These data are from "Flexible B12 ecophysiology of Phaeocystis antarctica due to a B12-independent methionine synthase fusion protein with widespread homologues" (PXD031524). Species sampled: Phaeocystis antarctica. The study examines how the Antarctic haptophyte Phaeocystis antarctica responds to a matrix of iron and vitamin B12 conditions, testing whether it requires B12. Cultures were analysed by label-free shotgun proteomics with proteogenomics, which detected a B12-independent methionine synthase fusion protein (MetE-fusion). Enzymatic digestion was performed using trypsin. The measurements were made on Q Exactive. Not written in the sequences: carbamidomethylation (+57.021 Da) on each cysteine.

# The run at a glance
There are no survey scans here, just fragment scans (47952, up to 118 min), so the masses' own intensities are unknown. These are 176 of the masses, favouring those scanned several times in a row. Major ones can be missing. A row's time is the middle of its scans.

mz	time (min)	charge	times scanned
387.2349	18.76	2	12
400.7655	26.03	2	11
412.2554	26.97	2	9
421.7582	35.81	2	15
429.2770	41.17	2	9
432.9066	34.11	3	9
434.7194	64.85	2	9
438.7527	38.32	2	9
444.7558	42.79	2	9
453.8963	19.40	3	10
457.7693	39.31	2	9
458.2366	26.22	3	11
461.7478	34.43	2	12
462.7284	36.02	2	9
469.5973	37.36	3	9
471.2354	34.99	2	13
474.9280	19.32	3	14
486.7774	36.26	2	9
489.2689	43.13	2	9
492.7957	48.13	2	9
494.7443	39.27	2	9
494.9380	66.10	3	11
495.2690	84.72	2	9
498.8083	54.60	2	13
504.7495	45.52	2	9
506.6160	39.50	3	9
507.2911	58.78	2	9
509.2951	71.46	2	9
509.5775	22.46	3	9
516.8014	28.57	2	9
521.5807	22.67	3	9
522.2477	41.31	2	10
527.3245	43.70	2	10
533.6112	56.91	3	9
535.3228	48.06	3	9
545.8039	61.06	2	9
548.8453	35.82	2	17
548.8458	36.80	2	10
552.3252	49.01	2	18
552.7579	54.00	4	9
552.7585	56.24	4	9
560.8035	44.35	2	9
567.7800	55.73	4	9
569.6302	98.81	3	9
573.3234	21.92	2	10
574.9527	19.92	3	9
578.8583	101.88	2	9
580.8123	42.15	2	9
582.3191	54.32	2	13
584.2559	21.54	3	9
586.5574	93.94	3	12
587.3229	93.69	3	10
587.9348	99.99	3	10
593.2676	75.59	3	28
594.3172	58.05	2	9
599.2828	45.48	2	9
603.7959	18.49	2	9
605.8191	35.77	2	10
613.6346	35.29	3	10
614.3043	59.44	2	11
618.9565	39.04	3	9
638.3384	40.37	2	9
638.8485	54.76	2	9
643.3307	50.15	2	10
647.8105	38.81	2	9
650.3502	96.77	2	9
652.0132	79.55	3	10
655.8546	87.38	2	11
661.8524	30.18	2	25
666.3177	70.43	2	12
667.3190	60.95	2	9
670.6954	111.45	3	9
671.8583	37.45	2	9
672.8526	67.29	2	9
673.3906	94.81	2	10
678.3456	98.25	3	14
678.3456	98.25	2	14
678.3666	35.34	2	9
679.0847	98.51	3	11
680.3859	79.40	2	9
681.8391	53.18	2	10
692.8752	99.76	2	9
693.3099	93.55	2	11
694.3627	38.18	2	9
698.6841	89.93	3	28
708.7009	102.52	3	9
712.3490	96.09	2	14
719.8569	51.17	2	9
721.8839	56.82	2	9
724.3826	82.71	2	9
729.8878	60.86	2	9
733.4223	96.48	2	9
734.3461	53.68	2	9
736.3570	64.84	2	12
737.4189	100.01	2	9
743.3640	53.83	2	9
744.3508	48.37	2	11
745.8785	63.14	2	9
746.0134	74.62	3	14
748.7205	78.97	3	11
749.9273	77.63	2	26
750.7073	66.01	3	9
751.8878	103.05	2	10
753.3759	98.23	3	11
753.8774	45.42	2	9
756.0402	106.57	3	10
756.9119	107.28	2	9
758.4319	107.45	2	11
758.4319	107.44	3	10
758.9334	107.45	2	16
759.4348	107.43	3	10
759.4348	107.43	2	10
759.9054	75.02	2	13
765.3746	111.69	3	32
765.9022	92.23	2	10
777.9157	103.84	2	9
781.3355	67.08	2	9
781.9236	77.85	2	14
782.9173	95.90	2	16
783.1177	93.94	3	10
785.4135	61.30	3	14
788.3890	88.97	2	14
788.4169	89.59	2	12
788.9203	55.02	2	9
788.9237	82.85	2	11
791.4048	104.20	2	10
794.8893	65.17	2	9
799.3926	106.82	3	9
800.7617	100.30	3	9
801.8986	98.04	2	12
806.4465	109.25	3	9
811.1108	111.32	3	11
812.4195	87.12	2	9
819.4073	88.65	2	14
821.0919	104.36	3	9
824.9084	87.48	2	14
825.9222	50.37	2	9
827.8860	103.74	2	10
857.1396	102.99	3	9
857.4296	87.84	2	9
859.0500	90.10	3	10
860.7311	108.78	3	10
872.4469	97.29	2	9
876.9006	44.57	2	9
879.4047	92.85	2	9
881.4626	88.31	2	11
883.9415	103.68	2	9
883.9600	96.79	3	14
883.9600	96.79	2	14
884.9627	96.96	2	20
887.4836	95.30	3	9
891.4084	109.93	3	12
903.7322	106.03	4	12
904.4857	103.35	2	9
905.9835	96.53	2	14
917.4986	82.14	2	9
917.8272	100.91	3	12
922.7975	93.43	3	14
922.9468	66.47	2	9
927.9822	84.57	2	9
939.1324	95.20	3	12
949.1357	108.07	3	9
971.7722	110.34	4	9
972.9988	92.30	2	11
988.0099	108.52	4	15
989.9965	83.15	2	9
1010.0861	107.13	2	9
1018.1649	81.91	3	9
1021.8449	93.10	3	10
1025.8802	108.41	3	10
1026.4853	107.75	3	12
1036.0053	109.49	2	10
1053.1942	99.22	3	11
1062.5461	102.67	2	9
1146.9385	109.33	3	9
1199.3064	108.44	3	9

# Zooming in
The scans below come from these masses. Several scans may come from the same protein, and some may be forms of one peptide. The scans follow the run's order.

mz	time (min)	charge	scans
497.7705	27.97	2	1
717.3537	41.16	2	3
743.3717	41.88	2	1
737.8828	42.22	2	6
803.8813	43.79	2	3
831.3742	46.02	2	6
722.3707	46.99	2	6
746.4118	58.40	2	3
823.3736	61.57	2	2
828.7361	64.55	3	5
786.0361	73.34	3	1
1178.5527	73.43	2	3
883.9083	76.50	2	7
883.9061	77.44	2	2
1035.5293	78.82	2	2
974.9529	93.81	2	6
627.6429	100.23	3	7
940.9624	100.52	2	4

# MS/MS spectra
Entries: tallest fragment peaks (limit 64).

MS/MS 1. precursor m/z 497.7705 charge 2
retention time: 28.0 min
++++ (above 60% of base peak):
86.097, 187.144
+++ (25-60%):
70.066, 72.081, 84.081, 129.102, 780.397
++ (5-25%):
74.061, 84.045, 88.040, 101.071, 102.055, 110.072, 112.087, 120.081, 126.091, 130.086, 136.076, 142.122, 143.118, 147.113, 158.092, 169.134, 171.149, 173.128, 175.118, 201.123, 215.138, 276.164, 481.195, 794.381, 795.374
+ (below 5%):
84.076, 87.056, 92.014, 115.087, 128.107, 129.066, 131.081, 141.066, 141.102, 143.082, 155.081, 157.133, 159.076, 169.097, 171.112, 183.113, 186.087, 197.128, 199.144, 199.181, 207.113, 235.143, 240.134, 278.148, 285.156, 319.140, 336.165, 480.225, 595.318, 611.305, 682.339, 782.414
Assignments: none made
Sequence: none found

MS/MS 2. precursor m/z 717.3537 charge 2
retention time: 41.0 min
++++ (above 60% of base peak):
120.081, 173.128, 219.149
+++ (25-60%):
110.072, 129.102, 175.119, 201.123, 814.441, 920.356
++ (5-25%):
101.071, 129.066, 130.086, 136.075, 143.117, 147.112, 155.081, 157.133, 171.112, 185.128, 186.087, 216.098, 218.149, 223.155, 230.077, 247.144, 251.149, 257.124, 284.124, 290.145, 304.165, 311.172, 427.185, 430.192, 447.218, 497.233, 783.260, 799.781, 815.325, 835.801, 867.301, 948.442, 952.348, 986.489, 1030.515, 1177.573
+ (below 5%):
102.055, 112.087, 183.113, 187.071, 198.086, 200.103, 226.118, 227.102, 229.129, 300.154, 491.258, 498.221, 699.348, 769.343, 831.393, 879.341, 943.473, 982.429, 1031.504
Assignments: 175.12 y1, 814.44 y7, 1030.52 y9, 1177.57 y10, 129.07 b2, 186.09 b3, 257.12 b4, 101.07 a2, 229.13 a4, 200.10 int. AGA, 430.19 int. ETQA, 102.06 immonium E, 112.09 immonium R-NH3, 120.08 immonium F
Sequence: GAGAFSEPETQAIR (99%)
Protein: Peptidase M14 domain-containing protein (PANT1444_LOCUS7452, A0A7S0HHY1)

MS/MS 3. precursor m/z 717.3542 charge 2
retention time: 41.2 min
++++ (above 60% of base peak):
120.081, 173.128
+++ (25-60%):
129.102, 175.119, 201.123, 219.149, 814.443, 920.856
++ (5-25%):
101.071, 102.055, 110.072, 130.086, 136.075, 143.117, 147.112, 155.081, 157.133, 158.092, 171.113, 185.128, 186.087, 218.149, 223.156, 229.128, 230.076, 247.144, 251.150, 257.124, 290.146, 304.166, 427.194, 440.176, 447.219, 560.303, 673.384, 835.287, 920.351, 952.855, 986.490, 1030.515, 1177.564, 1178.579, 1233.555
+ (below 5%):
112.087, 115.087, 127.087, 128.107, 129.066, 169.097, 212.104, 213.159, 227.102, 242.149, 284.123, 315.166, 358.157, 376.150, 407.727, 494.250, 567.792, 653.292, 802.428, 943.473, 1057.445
Same precursor as scan 2 and at about the same time. Shared peaks include scan 2's b2, b3, b4, y1, y7 and y9.
Assignments: 175.12 y1, 814.44 y7, 407.73 y7²⁺, 1030.52 y9, 129.07 b2, 186.09 b3, 257.12 b4, 101.07 a2, 158.09 a3, 229.13 a4, 102.06 immonium E, 112.09 immonium R-NH3, 120.08 immonium F
Sequence: GAGAFSEPETQAIR (99%)
Protein: Peptidase M14 domain-containing protein (PANT1444_LOCUS7452, A0A7S0HHY1)

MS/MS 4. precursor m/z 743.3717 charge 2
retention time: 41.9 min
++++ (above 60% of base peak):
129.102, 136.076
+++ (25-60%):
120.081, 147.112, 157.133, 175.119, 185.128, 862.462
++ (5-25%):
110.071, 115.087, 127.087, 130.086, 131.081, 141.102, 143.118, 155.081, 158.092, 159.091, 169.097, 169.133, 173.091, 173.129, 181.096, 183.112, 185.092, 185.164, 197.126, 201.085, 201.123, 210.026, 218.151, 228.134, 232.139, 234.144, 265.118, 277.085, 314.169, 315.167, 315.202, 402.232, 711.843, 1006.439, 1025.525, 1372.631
Assignments: 147.11 y1, 218.15 y2, 315.20 y3, 402.23 y4, 862.46 y8, 1025.53 y9, 1372.63 y12, 185.13 b2, 314.17 b3, 129.10 y1-H2O, 130.09 y1-NH3, 201.12 y2-NH3, 157.13 a2, 141.10 int. PA-CO, 169.10 int. PA, 173.09 int. AE-CO, 185.09 int. SP, 201.09 int. AE, 265.12 int. TY, 277.09 int. EM(ox), 136.08 immonium Y
Sequence: LAEM(ox)YPTYVSPAK (99%)
Protein: Peptidase M14 domain-containing protein (PANT1444_LOCUS7452, A0A7S0HHY1)

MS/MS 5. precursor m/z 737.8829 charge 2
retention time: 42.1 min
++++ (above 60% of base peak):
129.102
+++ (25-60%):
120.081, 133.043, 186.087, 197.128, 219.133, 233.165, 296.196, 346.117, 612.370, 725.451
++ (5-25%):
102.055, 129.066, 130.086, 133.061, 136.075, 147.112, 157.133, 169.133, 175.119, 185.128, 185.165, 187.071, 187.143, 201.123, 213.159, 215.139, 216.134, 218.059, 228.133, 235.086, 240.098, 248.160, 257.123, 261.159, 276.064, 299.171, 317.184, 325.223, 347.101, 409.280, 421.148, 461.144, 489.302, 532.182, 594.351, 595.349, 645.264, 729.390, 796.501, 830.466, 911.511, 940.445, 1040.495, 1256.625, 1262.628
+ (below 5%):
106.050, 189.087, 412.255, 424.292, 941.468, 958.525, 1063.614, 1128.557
Assignments: 106.05 y1, 219.13 y2, 189.09 b2, 317.18 b3, 612.37 b6, 725.45 b7, 796.50 b8, 911.51 b9, 1128.56 b11, 1256.63 b12, 201.12 y2-H2O, 299.17 b3-H2O, 594.35 b6-H2O, 595.35 b6-NH3, 296.20 int. PVV, 325.22 int. KPV, 346.12 int. CGQ, 347.10 int. ADC, 409.28 int. PVVI, 412.26 int. SKPV, 424.29 int. KPVV, 461.14 int. DCGQ, 133.04 immonium C(cam)
Sequence: TSKPVVIADCGQLS (99%)
Protein: Peptidyl-prolyl cis-trans isomerase (PANT1444_LOCUS21811, A0A7S0I674)

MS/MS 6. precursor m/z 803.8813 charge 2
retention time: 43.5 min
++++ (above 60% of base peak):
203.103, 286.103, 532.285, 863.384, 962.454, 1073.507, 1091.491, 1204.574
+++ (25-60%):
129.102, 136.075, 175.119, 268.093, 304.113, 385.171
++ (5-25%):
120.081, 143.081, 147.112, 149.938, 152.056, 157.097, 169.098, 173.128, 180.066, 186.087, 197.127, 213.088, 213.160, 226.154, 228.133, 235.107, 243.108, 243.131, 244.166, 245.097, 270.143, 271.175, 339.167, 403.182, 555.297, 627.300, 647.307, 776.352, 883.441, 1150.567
Assignments: 175.12 y1, 532.29 y5, 647.31 y6, 776.35 y7, 863.38 y8, 962.45 y9, 1091.49 y10, 1204.57 y11, 304.11 b3, 403.18 b4, 286.10 b3-H2O, 385.17 b4-H2O, 627.30 b6-H2O, 213.16 int. VL, 243.13 int. LE
Sequence: DSTVLEVSEDGNSVR (99%)
Protein: HTH La-type RNA-binding domain-containing protein (PANT1444_LOCUS14113, A0A7S0F0H5)

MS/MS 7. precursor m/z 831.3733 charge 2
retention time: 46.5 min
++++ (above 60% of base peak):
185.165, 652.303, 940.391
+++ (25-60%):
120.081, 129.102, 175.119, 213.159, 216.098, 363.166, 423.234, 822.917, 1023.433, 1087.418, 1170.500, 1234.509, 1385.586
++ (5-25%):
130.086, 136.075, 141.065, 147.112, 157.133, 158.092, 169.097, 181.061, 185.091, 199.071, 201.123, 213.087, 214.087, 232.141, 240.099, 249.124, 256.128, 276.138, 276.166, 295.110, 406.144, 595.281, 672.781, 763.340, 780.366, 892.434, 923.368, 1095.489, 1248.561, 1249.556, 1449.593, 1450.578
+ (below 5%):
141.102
Assignments: 175.12 y1, 276.17 y2, 423.23 y3, 595.28 y5, 652.30 y6, 780.37 y7, 940.39 y8, 1087.42 y9, 1449.59 y12, 213.16 b2, 158.09 y1-NH3, 763.34 y7-NH3, 923.37 y8-NH3, 1023.43 y9-CH4SO, 1170.50 y10-CH4SO, 672.78 y11-H2O²⁺, 1385.59 y12-CH4SO, 185.17 a2, 201.12 int. IS, 216.10 int. SQ, 249.12 int. FT, 295.11 int. FM(ox), 363.17 int. SQF, 120.08 immonium F
Sequence: VISQFM(ox)CQGGDFTR (99%)
Protein: Peptidyl-prolyl cis-trans isomerase (PANT1444_LOCUS21811, A0A7S0I674)

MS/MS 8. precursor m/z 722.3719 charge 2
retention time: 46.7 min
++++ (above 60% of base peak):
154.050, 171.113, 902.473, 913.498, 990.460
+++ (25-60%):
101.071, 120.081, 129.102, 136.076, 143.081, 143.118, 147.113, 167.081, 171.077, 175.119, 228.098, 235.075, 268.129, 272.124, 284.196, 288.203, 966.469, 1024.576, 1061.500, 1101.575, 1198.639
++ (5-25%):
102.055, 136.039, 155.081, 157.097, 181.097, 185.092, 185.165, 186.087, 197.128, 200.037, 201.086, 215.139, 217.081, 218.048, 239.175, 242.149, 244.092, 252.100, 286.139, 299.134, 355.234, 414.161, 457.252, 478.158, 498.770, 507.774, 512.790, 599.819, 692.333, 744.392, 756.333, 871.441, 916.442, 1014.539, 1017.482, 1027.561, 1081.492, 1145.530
Assignments: 147.11 y1, 913.50 y9, 457.25 y9²⁺, 1014.54 y10, 507.77 y10²⁺, 1101.58 y11, 1198.64 y12, 599.82 y12²⁺, 129.10 y1-H2O, 498.77 y10-H2O²⁺, 228.10 b3-H2O, 102.06 immonium E
Sequence: GSTPSTPEEVAAAVK (90%)
Protein: HTH La-type RNA-binding domain-containing protein (PANT1444_LOCUS14113, A0A7S0F0H5)

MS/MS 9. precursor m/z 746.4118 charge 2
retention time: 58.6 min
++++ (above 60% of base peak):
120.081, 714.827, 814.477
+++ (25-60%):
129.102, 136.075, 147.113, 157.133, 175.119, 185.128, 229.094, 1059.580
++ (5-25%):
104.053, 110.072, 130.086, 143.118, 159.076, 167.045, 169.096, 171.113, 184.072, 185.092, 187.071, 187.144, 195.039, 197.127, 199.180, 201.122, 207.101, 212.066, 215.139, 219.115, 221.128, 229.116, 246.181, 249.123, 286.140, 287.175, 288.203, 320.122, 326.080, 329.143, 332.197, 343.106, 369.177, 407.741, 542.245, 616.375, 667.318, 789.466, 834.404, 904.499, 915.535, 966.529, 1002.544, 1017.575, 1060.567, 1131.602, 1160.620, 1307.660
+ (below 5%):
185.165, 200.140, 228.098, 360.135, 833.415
Assignments: 175.12 y1, 288.20 y2, 616.38 y6, 814.48 y8, 407.74 y8²⁺, 915.54 y9, 1002.54 y10, 1059.58 y11, 1160.62 y12, 185.13 b2, 332.20 b3, 157.13 a2, 143.12 int. AV-CO, 159.08 int. TG, 171.11 int. AV, 221.13 int. FT-CO, 249.12 int. FT, 286.14 int. STP, 120.08 immonium F
Sequence: IAFTGSTPTGTAVLR (99%)
Protein: Aldehyde dehydrogenase domain-containing protein (PANT1444_LOCUS3514, A0A6T7PQX6)
Apparently also in the isolation window: NNMNLDETTLVVK, 2+, precursor 745.88. Ions: 147.11 y1, 229.09 b2, 246.18 y2, 360.14 b3, 789.47 y7, 904.50 y8, 1017.58 y9

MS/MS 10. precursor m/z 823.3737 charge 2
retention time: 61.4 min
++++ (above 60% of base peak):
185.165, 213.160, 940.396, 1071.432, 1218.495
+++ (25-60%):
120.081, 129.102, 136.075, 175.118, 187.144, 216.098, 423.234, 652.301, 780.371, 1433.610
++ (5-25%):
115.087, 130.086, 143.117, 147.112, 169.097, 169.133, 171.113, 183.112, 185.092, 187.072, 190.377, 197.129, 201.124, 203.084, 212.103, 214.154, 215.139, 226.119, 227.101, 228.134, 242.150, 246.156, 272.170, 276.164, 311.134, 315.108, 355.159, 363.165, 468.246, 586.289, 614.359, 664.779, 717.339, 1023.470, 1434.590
Compared with scan 7, the neutral mass is about 16.00 Da lighter. Recurring here: scan 7's b2, y1, y2, y3, y6, y7 and y8. Moved by the same mass: scan 7's y9 to 1071.43, y12 to 1433.61.
Assignments: 175.12 y1, 276.16 y2, 423.23 y3, 652.30 y6, 780.37 y7, 940.40 y8, 1071.43 y9, 1218.50 y10, 1433.61 y12, 213.16 b2, 664.78 y11-H2O²⁺, 185.17 a2, 183.11 int. IS-H2O, 201.12 int. IS, 216.10 int. SQ, 363.17 int. SQF, 120.08 immonium F
Sequence: VISQFMCQGGDFTR (99%)
Protein: Peptidyl-prolyl cis-trans isomerase (PANT1444_LOCUS21811, A0A7S0I674)

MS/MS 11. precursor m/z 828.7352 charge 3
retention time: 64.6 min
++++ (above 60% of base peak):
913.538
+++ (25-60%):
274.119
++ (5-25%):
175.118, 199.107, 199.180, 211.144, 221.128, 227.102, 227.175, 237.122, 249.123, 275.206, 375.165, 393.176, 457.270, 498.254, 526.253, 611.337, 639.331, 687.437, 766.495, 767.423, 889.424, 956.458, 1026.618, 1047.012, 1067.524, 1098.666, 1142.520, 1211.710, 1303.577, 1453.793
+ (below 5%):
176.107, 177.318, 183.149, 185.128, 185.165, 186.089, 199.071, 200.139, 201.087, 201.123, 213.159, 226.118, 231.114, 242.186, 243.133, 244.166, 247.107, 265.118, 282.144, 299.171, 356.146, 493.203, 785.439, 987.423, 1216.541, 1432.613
Assignments: 275.21 y2, 687.44 y6, 913.54 y8, 457.27 y8²⁺, 1026.62 y9, 1211.71 y11, 1453.79 y14, 393.18 b4, 956.46 y19-NH3²⁺, 274.12 b3-H2O, 375.17 b4-H2O, 183.15 int. LP-CO, 185.13 int. AL, 199.11 int. PE-CO, 199.18 int. LL-CO, 211.14 int. LP, 221.13 int. FT-CO, 227.10 int. PE, 227.18 int. LL, 231.11 int. FT-H2O, 237.12 int. TY-CO, 242.19 int. LK, 247.11 int. TY-H2O, 249.12 int. FT, 265.12 int. TY, 299.17 int. NAL, 356.15 int. PEE, 526.25 int. PEEGL, 639.33 int. PEEGLL
Sequence: GSFTYDDSGTGANNALPEEGLLKK (90%)
Protein: Uncharacterized protein (PANT1444_LOCUS4913, A0A7S0E9M0)

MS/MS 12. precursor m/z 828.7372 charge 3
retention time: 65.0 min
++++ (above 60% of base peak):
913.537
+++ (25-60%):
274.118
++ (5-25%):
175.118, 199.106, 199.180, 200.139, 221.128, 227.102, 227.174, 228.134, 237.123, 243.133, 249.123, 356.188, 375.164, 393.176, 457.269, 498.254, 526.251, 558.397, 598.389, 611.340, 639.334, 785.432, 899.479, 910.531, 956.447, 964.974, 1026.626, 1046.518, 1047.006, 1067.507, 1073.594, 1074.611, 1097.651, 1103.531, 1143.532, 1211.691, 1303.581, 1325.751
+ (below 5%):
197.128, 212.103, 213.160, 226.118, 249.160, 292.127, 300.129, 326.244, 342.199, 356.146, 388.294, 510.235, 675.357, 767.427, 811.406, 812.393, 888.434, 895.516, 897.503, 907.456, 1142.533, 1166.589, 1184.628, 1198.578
Same precursor as scan 11 and at about the same time. Shared peaks include that scan's b4, y8, y8²⁺, y9 and y11.
Assignments: 388.29 y3, 558.40 y5, 913.54 y8, 457.27 y8²⁺, 1026.63 y9, 1097.65 y10, 1211.69 y11, 1325.75 y12, 907.46 y18²⁺, 964.97 y19²⁺, 1046.52 y20²⁺, 292.13 b3, 393.18 b4, 895.52 y8-H2O, 274.12 b3-H2O, 375.16 b4-H2O, 199.11 int. PE-CO, 199.18 int. LL-CO, 221.13 int. FT-CO, 227.10 int. PE, 227.17 int. LL, 249.12 int. FT, 300.13 int. ANN, 356.15 int. PEE, 526.25 int. PEEGL, 639.33 int. PEEGLL
Sequence: GSFTYDDSGTGANNALPEEGLLKK (90%)
Protein: Uncharacterized protein (PANT1444_LOCUS4913, A0A7S0E9M0)

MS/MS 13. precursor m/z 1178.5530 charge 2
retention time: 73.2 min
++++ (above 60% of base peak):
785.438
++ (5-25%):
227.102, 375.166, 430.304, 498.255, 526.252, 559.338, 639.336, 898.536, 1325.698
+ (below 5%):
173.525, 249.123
Against scan 11, this peptide measures about 128.09 Da lighter. Moved by the same mass: scan 11's y6 to 559.34 (y5 here), y8 to 785.44 (y7 here), y9 to 898.54 (y8 here), y14 to 1325.70 (y13 here).
Assignments: 430.30 y4, 559.34 y5, 785.44 y7, 898.54 y8, 1325.70 y13, 375.17 b4-H2O, 227.10 int. PE, 249.12 int. FT, 526.25 int. PEEGL, 639.34 int. PEEGLL
Sequence: GSFTYDDSGTGANNALPEEGLLK (60%)
Protein: Uncharacterized protein (PANT1444_LOCUS4913, A0A7S0E9M0), if the peptide is right

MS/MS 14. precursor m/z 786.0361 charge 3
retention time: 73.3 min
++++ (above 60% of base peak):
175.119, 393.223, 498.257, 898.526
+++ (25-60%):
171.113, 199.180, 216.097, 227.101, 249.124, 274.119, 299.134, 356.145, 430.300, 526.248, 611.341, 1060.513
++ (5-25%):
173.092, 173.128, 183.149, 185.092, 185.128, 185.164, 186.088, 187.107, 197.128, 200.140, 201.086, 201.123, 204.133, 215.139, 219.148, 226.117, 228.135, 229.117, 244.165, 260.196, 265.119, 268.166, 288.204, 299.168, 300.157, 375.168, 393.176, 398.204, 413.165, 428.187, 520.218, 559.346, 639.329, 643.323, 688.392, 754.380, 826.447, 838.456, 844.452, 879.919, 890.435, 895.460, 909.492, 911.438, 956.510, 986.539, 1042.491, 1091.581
Against scan 11, this peptide measures about 128.10 Da lighter. Recurring here: scan 11's b4. Moved by the same mass, divided by the ion's charge: scan 11's y6 to 559.35 (y5 here), y8²⁺ to 393.22 (y7²⁺ here), y9 to 898.53 (y8 here).
Assignments: 260.20 y2, 430.30 y4, 559.35 y5, 688.39 y6, 393.22 y7²⁺, 898.53 y8, 393.18 b4, 274.12 b3-H2O, 375.17 b4-H2O
Sequence: GSFTYDDSGTGANNALPEEGLLK (90%)
Protein: Uncharacterized protein (PANT1444_LOCUS4913, A0A7S0E9M0)

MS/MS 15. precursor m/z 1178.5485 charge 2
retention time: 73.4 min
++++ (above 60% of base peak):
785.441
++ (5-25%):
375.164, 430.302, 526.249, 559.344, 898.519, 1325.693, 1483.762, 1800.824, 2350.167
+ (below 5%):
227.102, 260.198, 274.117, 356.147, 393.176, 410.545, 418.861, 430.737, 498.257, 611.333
Same neutral mass as scan 14, at another charge and at about the same time. Recurring here: that scan's b4, y2, y4, y5 and y8.
Assignments: 260.20 y2, 430.30 y4, 559.34 y5, 785.44 y7, 898.52 y8, 1325.69 y13, 1483.76 y15, 393.18 b4, 274.12 b3-H2O, 375.16 b4-H2O, 227.10 int. PE, 356.15 int. PEE, 526.25 int. PEEGL
Sequence: GSFTYDDSGTGANNALPEEGLLK (90%)
Protein: Uncharacterized protein (PANT1444_LOCUS4913, A0A7S0E9M0)

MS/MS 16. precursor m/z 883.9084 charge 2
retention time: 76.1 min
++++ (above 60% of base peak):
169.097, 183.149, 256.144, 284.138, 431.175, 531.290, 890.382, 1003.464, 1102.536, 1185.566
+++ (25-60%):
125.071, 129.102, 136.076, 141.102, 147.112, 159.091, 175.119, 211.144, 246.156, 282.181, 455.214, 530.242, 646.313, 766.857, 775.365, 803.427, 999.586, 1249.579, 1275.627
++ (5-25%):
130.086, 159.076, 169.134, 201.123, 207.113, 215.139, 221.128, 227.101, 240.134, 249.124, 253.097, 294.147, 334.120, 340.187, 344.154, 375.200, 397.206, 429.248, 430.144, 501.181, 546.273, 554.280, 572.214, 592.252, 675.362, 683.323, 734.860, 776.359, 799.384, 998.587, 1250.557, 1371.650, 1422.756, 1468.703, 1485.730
Assignments: 175.12 y1, 246.16 y2, 375.20 y3, 531.29 y5, 646.31 y6, 775.37 y7, 890.38 y8, 1003.46 y9, 1102.54 y10, 1249.58 y11, 766.86 y13²⁺, 1185.57 y11-CH4SO, 1371.65 y12-CH4SO, 1468.70 y13-CH4SO, 734.86 y13-CH4SO²⁺, 207.11 a2, 431.18 int. PWM(ox), 530.24 int. PWM(ox)V, 546.27 int. WM(ox)VI, 136.08 immonium Y, 159.09 immonium W
Sequence: YAPWM(ox)VIDEDGVEAR (99%)
Protein: Uncharacterized protein (PANT1444_LOCUS4913, A0A7S0E9M0)

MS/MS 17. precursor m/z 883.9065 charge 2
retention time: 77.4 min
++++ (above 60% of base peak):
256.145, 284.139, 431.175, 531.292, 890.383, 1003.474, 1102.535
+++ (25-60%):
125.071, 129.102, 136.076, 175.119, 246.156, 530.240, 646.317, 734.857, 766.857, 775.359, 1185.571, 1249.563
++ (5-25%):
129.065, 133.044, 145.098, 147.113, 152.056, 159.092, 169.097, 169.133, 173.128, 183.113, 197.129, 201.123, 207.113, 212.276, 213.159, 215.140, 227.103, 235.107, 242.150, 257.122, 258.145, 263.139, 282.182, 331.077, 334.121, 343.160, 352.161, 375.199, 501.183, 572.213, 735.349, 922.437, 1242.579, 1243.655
Same precursor as scan 16. Recurring here: scan 16's y5, y6, y7, y8, y9, y10, y11 and y13²⁺.
Assignments: 175.12 y1, 246.16 y2, 375.20 y3, 531.29 y5, 646.32 y6, 775.36 y7, 890.38 y8, 1003.47 y9, 1102.54 y10, 1249.56 y11, 766.86 y13²⁺, 235.11 b2, 1185.57 y11-CH4SO, 734.86 y13-CH4SO²⁺, 207.11 a2, 169.10 int. AP, 213.16 int. VI, 256.15 int. PW-CO, 284.14 int. PW, 334.12 int. WM(ox), 431.18 int. PWM(ox), 530.24 int. PWM(ox)V, 136.08 immonium Y, 159.09 immonium W
Sequence: YAPWM(ox)VIDEDGVEAR (99%)
Protein: Uncharacterized protein (PANT1444_LOCUS4913, A0A7S0E9M0)

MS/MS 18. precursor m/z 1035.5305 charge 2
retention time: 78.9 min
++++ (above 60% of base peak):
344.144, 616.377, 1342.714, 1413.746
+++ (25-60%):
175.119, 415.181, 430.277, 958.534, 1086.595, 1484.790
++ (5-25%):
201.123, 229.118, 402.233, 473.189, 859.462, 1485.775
Assignments: 175.12 y1, 430.28 y4, 616.38 y6, 859.46 y8, 958.53 y9, 1086.60 y10, 1342.71 y12, 1413.75 y13, 1484.79 y14, 229.12 b2, 344.14 b3, 201.12 a2, 473.19 int. DDIE
Sequence: IDDIEAAQQQVQDSVALAR (99%)
Protein: Histidinol dehydrogenase (PANT1444_LOCUS15203, A0A7S0F0K3)

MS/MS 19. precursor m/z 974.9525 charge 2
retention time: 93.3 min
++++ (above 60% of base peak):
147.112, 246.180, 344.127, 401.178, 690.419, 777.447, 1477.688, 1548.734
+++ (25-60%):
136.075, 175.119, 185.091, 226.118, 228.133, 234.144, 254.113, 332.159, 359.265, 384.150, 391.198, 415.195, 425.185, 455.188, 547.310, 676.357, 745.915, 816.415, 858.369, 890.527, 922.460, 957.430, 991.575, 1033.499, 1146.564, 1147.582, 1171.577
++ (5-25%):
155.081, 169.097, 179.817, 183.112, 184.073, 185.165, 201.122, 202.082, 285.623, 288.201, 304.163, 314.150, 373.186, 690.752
Assignments: 147.11 y1, 234.14 y2, 547.31 y5, 676.36 y6, 1033.50 y9, 1477.69 y13, 1548.73 y14, 401.18 b5, 384.15 b5-NH3, 455.19 b6-NH3, 373.19 a5
Sequence: GASNAASDELEEVEAELSK (90%)
Protein: GDT1 family protein (PANT1444_LOCUS14149, A0A7S0EXB6)

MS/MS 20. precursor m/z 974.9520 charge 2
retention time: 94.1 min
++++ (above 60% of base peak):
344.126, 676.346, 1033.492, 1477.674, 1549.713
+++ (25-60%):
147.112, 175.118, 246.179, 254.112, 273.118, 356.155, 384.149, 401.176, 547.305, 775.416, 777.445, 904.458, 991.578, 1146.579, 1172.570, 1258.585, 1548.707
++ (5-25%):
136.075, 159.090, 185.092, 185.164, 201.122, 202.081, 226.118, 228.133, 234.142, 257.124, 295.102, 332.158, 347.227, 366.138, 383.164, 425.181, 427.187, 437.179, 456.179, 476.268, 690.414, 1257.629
Same precursor as scan 19. The peaks in common include scan 19's b5, y1, y2, y5, y6, y9, y13 and y14.
Assignments: 147.11 y1, 234.14 y2, 347.23 y3, 476.27 y4, 547.31 y5, 676.35 y6, 775.42 y7, 904.46 y8, 1033.49 y9, 1146.58 y10, 1477.67 y13, 1548.71 y14, 401.18 b5, 1257.63 y11-H2O, 1258.59 y11-NH3, 383.16 b5-H2O, 384.15 b5-NH3, 201.12 int. LS, 202.08 int. SN, 257.12 int. NAA, 273.12 int. ASN, 1549.71 y14 isotope
Sequence: GASNAASDELEEVEAELSK (99%)
Protein: GDT1 family protein (PANT1444_LOCUS14149, A0A7S0EXB6)

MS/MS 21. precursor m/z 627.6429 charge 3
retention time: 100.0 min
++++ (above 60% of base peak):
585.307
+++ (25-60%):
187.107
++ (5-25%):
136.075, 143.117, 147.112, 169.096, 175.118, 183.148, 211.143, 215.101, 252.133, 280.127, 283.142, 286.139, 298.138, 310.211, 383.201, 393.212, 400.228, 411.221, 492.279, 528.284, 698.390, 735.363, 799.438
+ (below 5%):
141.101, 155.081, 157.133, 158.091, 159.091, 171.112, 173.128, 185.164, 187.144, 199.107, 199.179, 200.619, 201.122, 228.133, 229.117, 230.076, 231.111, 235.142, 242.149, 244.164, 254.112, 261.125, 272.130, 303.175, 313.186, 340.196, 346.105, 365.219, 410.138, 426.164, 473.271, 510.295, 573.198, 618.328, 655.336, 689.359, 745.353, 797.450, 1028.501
Assignments: 175.12 y1, 303.18 y3, 400.23 y4, 200.62 y4²⁺, 528.28 y6, 585.31 y7, 698.39 y8, 799.44 y9, 298.14 b3, 411.22 b4, 510.30 b5, 158.09 y1-NH3, 383.20 y4-NH3, 280.13 b3-H2O, 393.21 b4-H2O, 492.28 b5-H2O, 655.34 b6-H2O, 141.10 int. AP-CO, 143.12 int. IG-CO, 169.10 int. AP, 171.11 int. IG, 183.15 int. PI-CO, 199.11 int. TP, 211.14 int. PI, 228.13 int. IGG, 310.21 int. PIV, 410.14 int. FDM(ox), 426.16 int. YFD, 473.27 int. PIVY, 573.20 int. YFDM(ox), 735.36 int. PIVYFD, 136.08 immonium Y
Sequence: (ac)-GTPIVYFDM(ox)TIGGAPAGR (99%)
Protein: Peptidyl-prolyl cis-trans isomerase (PANT1444_LOCUS21811, A0A7S0I674)

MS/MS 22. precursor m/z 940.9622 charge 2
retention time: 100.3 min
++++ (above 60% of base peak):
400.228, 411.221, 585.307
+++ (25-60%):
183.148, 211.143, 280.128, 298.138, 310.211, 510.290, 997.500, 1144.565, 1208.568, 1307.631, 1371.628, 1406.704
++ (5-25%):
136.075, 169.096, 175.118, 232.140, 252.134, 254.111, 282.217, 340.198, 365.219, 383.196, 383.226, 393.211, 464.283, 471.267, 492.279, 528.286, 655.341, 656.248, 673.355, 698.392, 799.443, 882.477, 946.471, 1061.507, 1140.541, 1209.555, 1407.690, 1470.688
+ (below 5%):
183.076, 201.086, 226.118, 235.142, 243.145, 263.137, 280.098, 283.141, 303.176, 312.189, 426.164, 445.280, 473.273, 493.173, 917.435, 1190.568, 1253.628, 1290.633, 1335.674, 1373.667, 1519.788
The same neutral mass as scan 21, at another charge and at about the same time. Shared peaks include that scan's b5, y1, y3, y4, y6, y7, y8 and y9.
Assignments: 175.12 y1, 232.14 y2, 303.18 y3, 400.23 y4, 471.27 y5, 528.29 y6, 585.31 y7, 698.39 y8, 799.44 y9, 946.47 y10, 1061.51 y11, 1208.57 y12, 1371.63 y13, 1470.69 y14, 201.09 b2, 298.14 b3, 411.22 b4, 510.29 b5, 673.36 b6, 882.48 y10-CH4SO, 997.50 y11-CH4SO, 1144.57 y12-CH4SO, 1190.57 y12-H2O, 1307.63 y13-CH4SO, 1406.70 y14-CH4SO, 1519.79 y15-CH4SO, 183.08 b2-H2O, 280.13 b3-H2O, 393.21 b4-H2O, 492.28 b5-H2O, 655.34 b6-H2O, 917.44 b8-H2O, 383.23 a4, 169.10 int. AP, 183.15 int. PI-CO, 211.14 int. PI, 226.12 int. GAP, 235.14 int. VY-CO, 263.14 int. VY, 283.14 int. GGAP, 310.21 int. PIV, 312.19 int. TPI, 426.16 int. YFD, 473.27 int. PIVY, 136.08 immonium Y
Sequence: (ac)-GTPIVYFDM(ox)TIGGAPAGR (99%)
Protein: Peptidyl-prolyl cis-trans isomerase (PANT1444_LOCUS21811, A0A7S0I674)

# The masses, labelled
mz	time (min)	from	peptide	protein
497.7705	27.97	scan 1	no label	-
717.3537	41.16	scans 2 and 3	GAGAFSEPETQAIR	Peptidase M14 domain-containing protein (A0A7S0HHY1)
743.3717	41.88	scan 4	LAEM(ox)YPTYVSPAK	Peptidase M14 domain-containing protein (A0A7S0HHY1)
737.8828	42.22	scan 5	TSKPVVIADCGQLS	Peptidyl-prolyl cis-trans isomerase (A0A7S0I674)
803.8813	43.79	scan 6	DSTVLEVSEDGNSVR	HTH La-type RNA-binding domain-containing protein (A0A7S0F0H5)
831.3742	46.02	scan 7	VISQFM(ox)CQGGDFTR	Peptidyl-prolyl cis-trans isomerase (A0A7S0I674)
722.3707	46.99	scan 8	GSTPSTPEEVAAAVK	HTH La-type RNA-binding domain-containing protein (A0A7S0F0H5)
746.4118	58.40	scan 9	IAFTGSTPTGTAVLR	Aldehyde dehydrogenase domain-containing protein (A0A6T7PQX6)
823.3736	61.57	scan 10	VISQFMCQGGDFTR	Peptidyl-prolyl cis-trans isomerase (A0A7S0I674)
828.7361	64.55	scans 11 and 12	GSFTYDDSGTGANNALPEEGLLKK	Uncharacterized protein (A0A7S0E9M0)
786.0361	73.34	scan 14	GSFTYDDSGTGANNALPEEGLLK	Uncharacterized protein (A0A7S0E9M0)
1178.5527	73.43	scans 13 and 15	GSFTYDDSGTGANNALPEEGLLK	Uncharacterized protein (A0A7S0E9M0)
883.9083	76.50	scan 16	YAPWM(ox)VIDEDGVEAR	Uncharacterized protein (A0A7S0E9M0)
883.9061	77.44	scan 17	YAPWM(ox)VIDEDGVEAR	Uncharacterized protein (A0A7S0E9M0)
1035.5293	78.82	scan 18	IDDIEAAQQQVQDSVALAR	Histidinol dehydrogenase (A0A7S0F0K3)
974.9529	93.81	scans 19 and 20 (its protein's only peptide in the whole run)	GASNAASDELEEVEAELSK	GDT1 family protein (A0A7S0EXB6) (rests on one peptide)
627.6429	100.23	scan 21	(ac)-GTPIVYFDM(ox)TIGGAPAGR	Peptidyl-prolyl cis-trans isomerase (A0A7S0I674)
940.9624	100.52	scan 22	(ac)-GTPIVYFDM(ox)TIGGAPAGR	Peptidyl-prolyl cis-trans isomerase (A0A7S0I674)

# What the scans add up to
- Scans 2, 3 and 4: 2 peptides of Peptidase M14 domain-containing protein (PANT1444_LOCUS7452, A0A7S0HHY1). These scans cover residues 35-47 and 193-206 of its 626 residues.
- Scans 5, 7, 10, 21 and 22: 3 peptides of Peptidyl-prolyl cis-trans isomerase (PANT1444_LOCUS21811, A0A7S0I674). These scans cover residues 2-19, 63-76 and 159-172 of its 172 residues.
- Scans 6 and 8: 2 peptides of HTH La-type RNA-binding domain-containing protein (PANT1444_LOCUS14113, A0A7S0F0H5). These scans cover residues 60-74 and 133-147 of its 390 residues.
- Scans 11, 12, 14, 15, 16 and 17: 3 peptides of Uncharacterized protein (PANT1444_LOCUS4913, A0A7S0E9M0). These scans cover residues 130-153 and 164-178 of its 196 residues. Scan 13 may belong here too.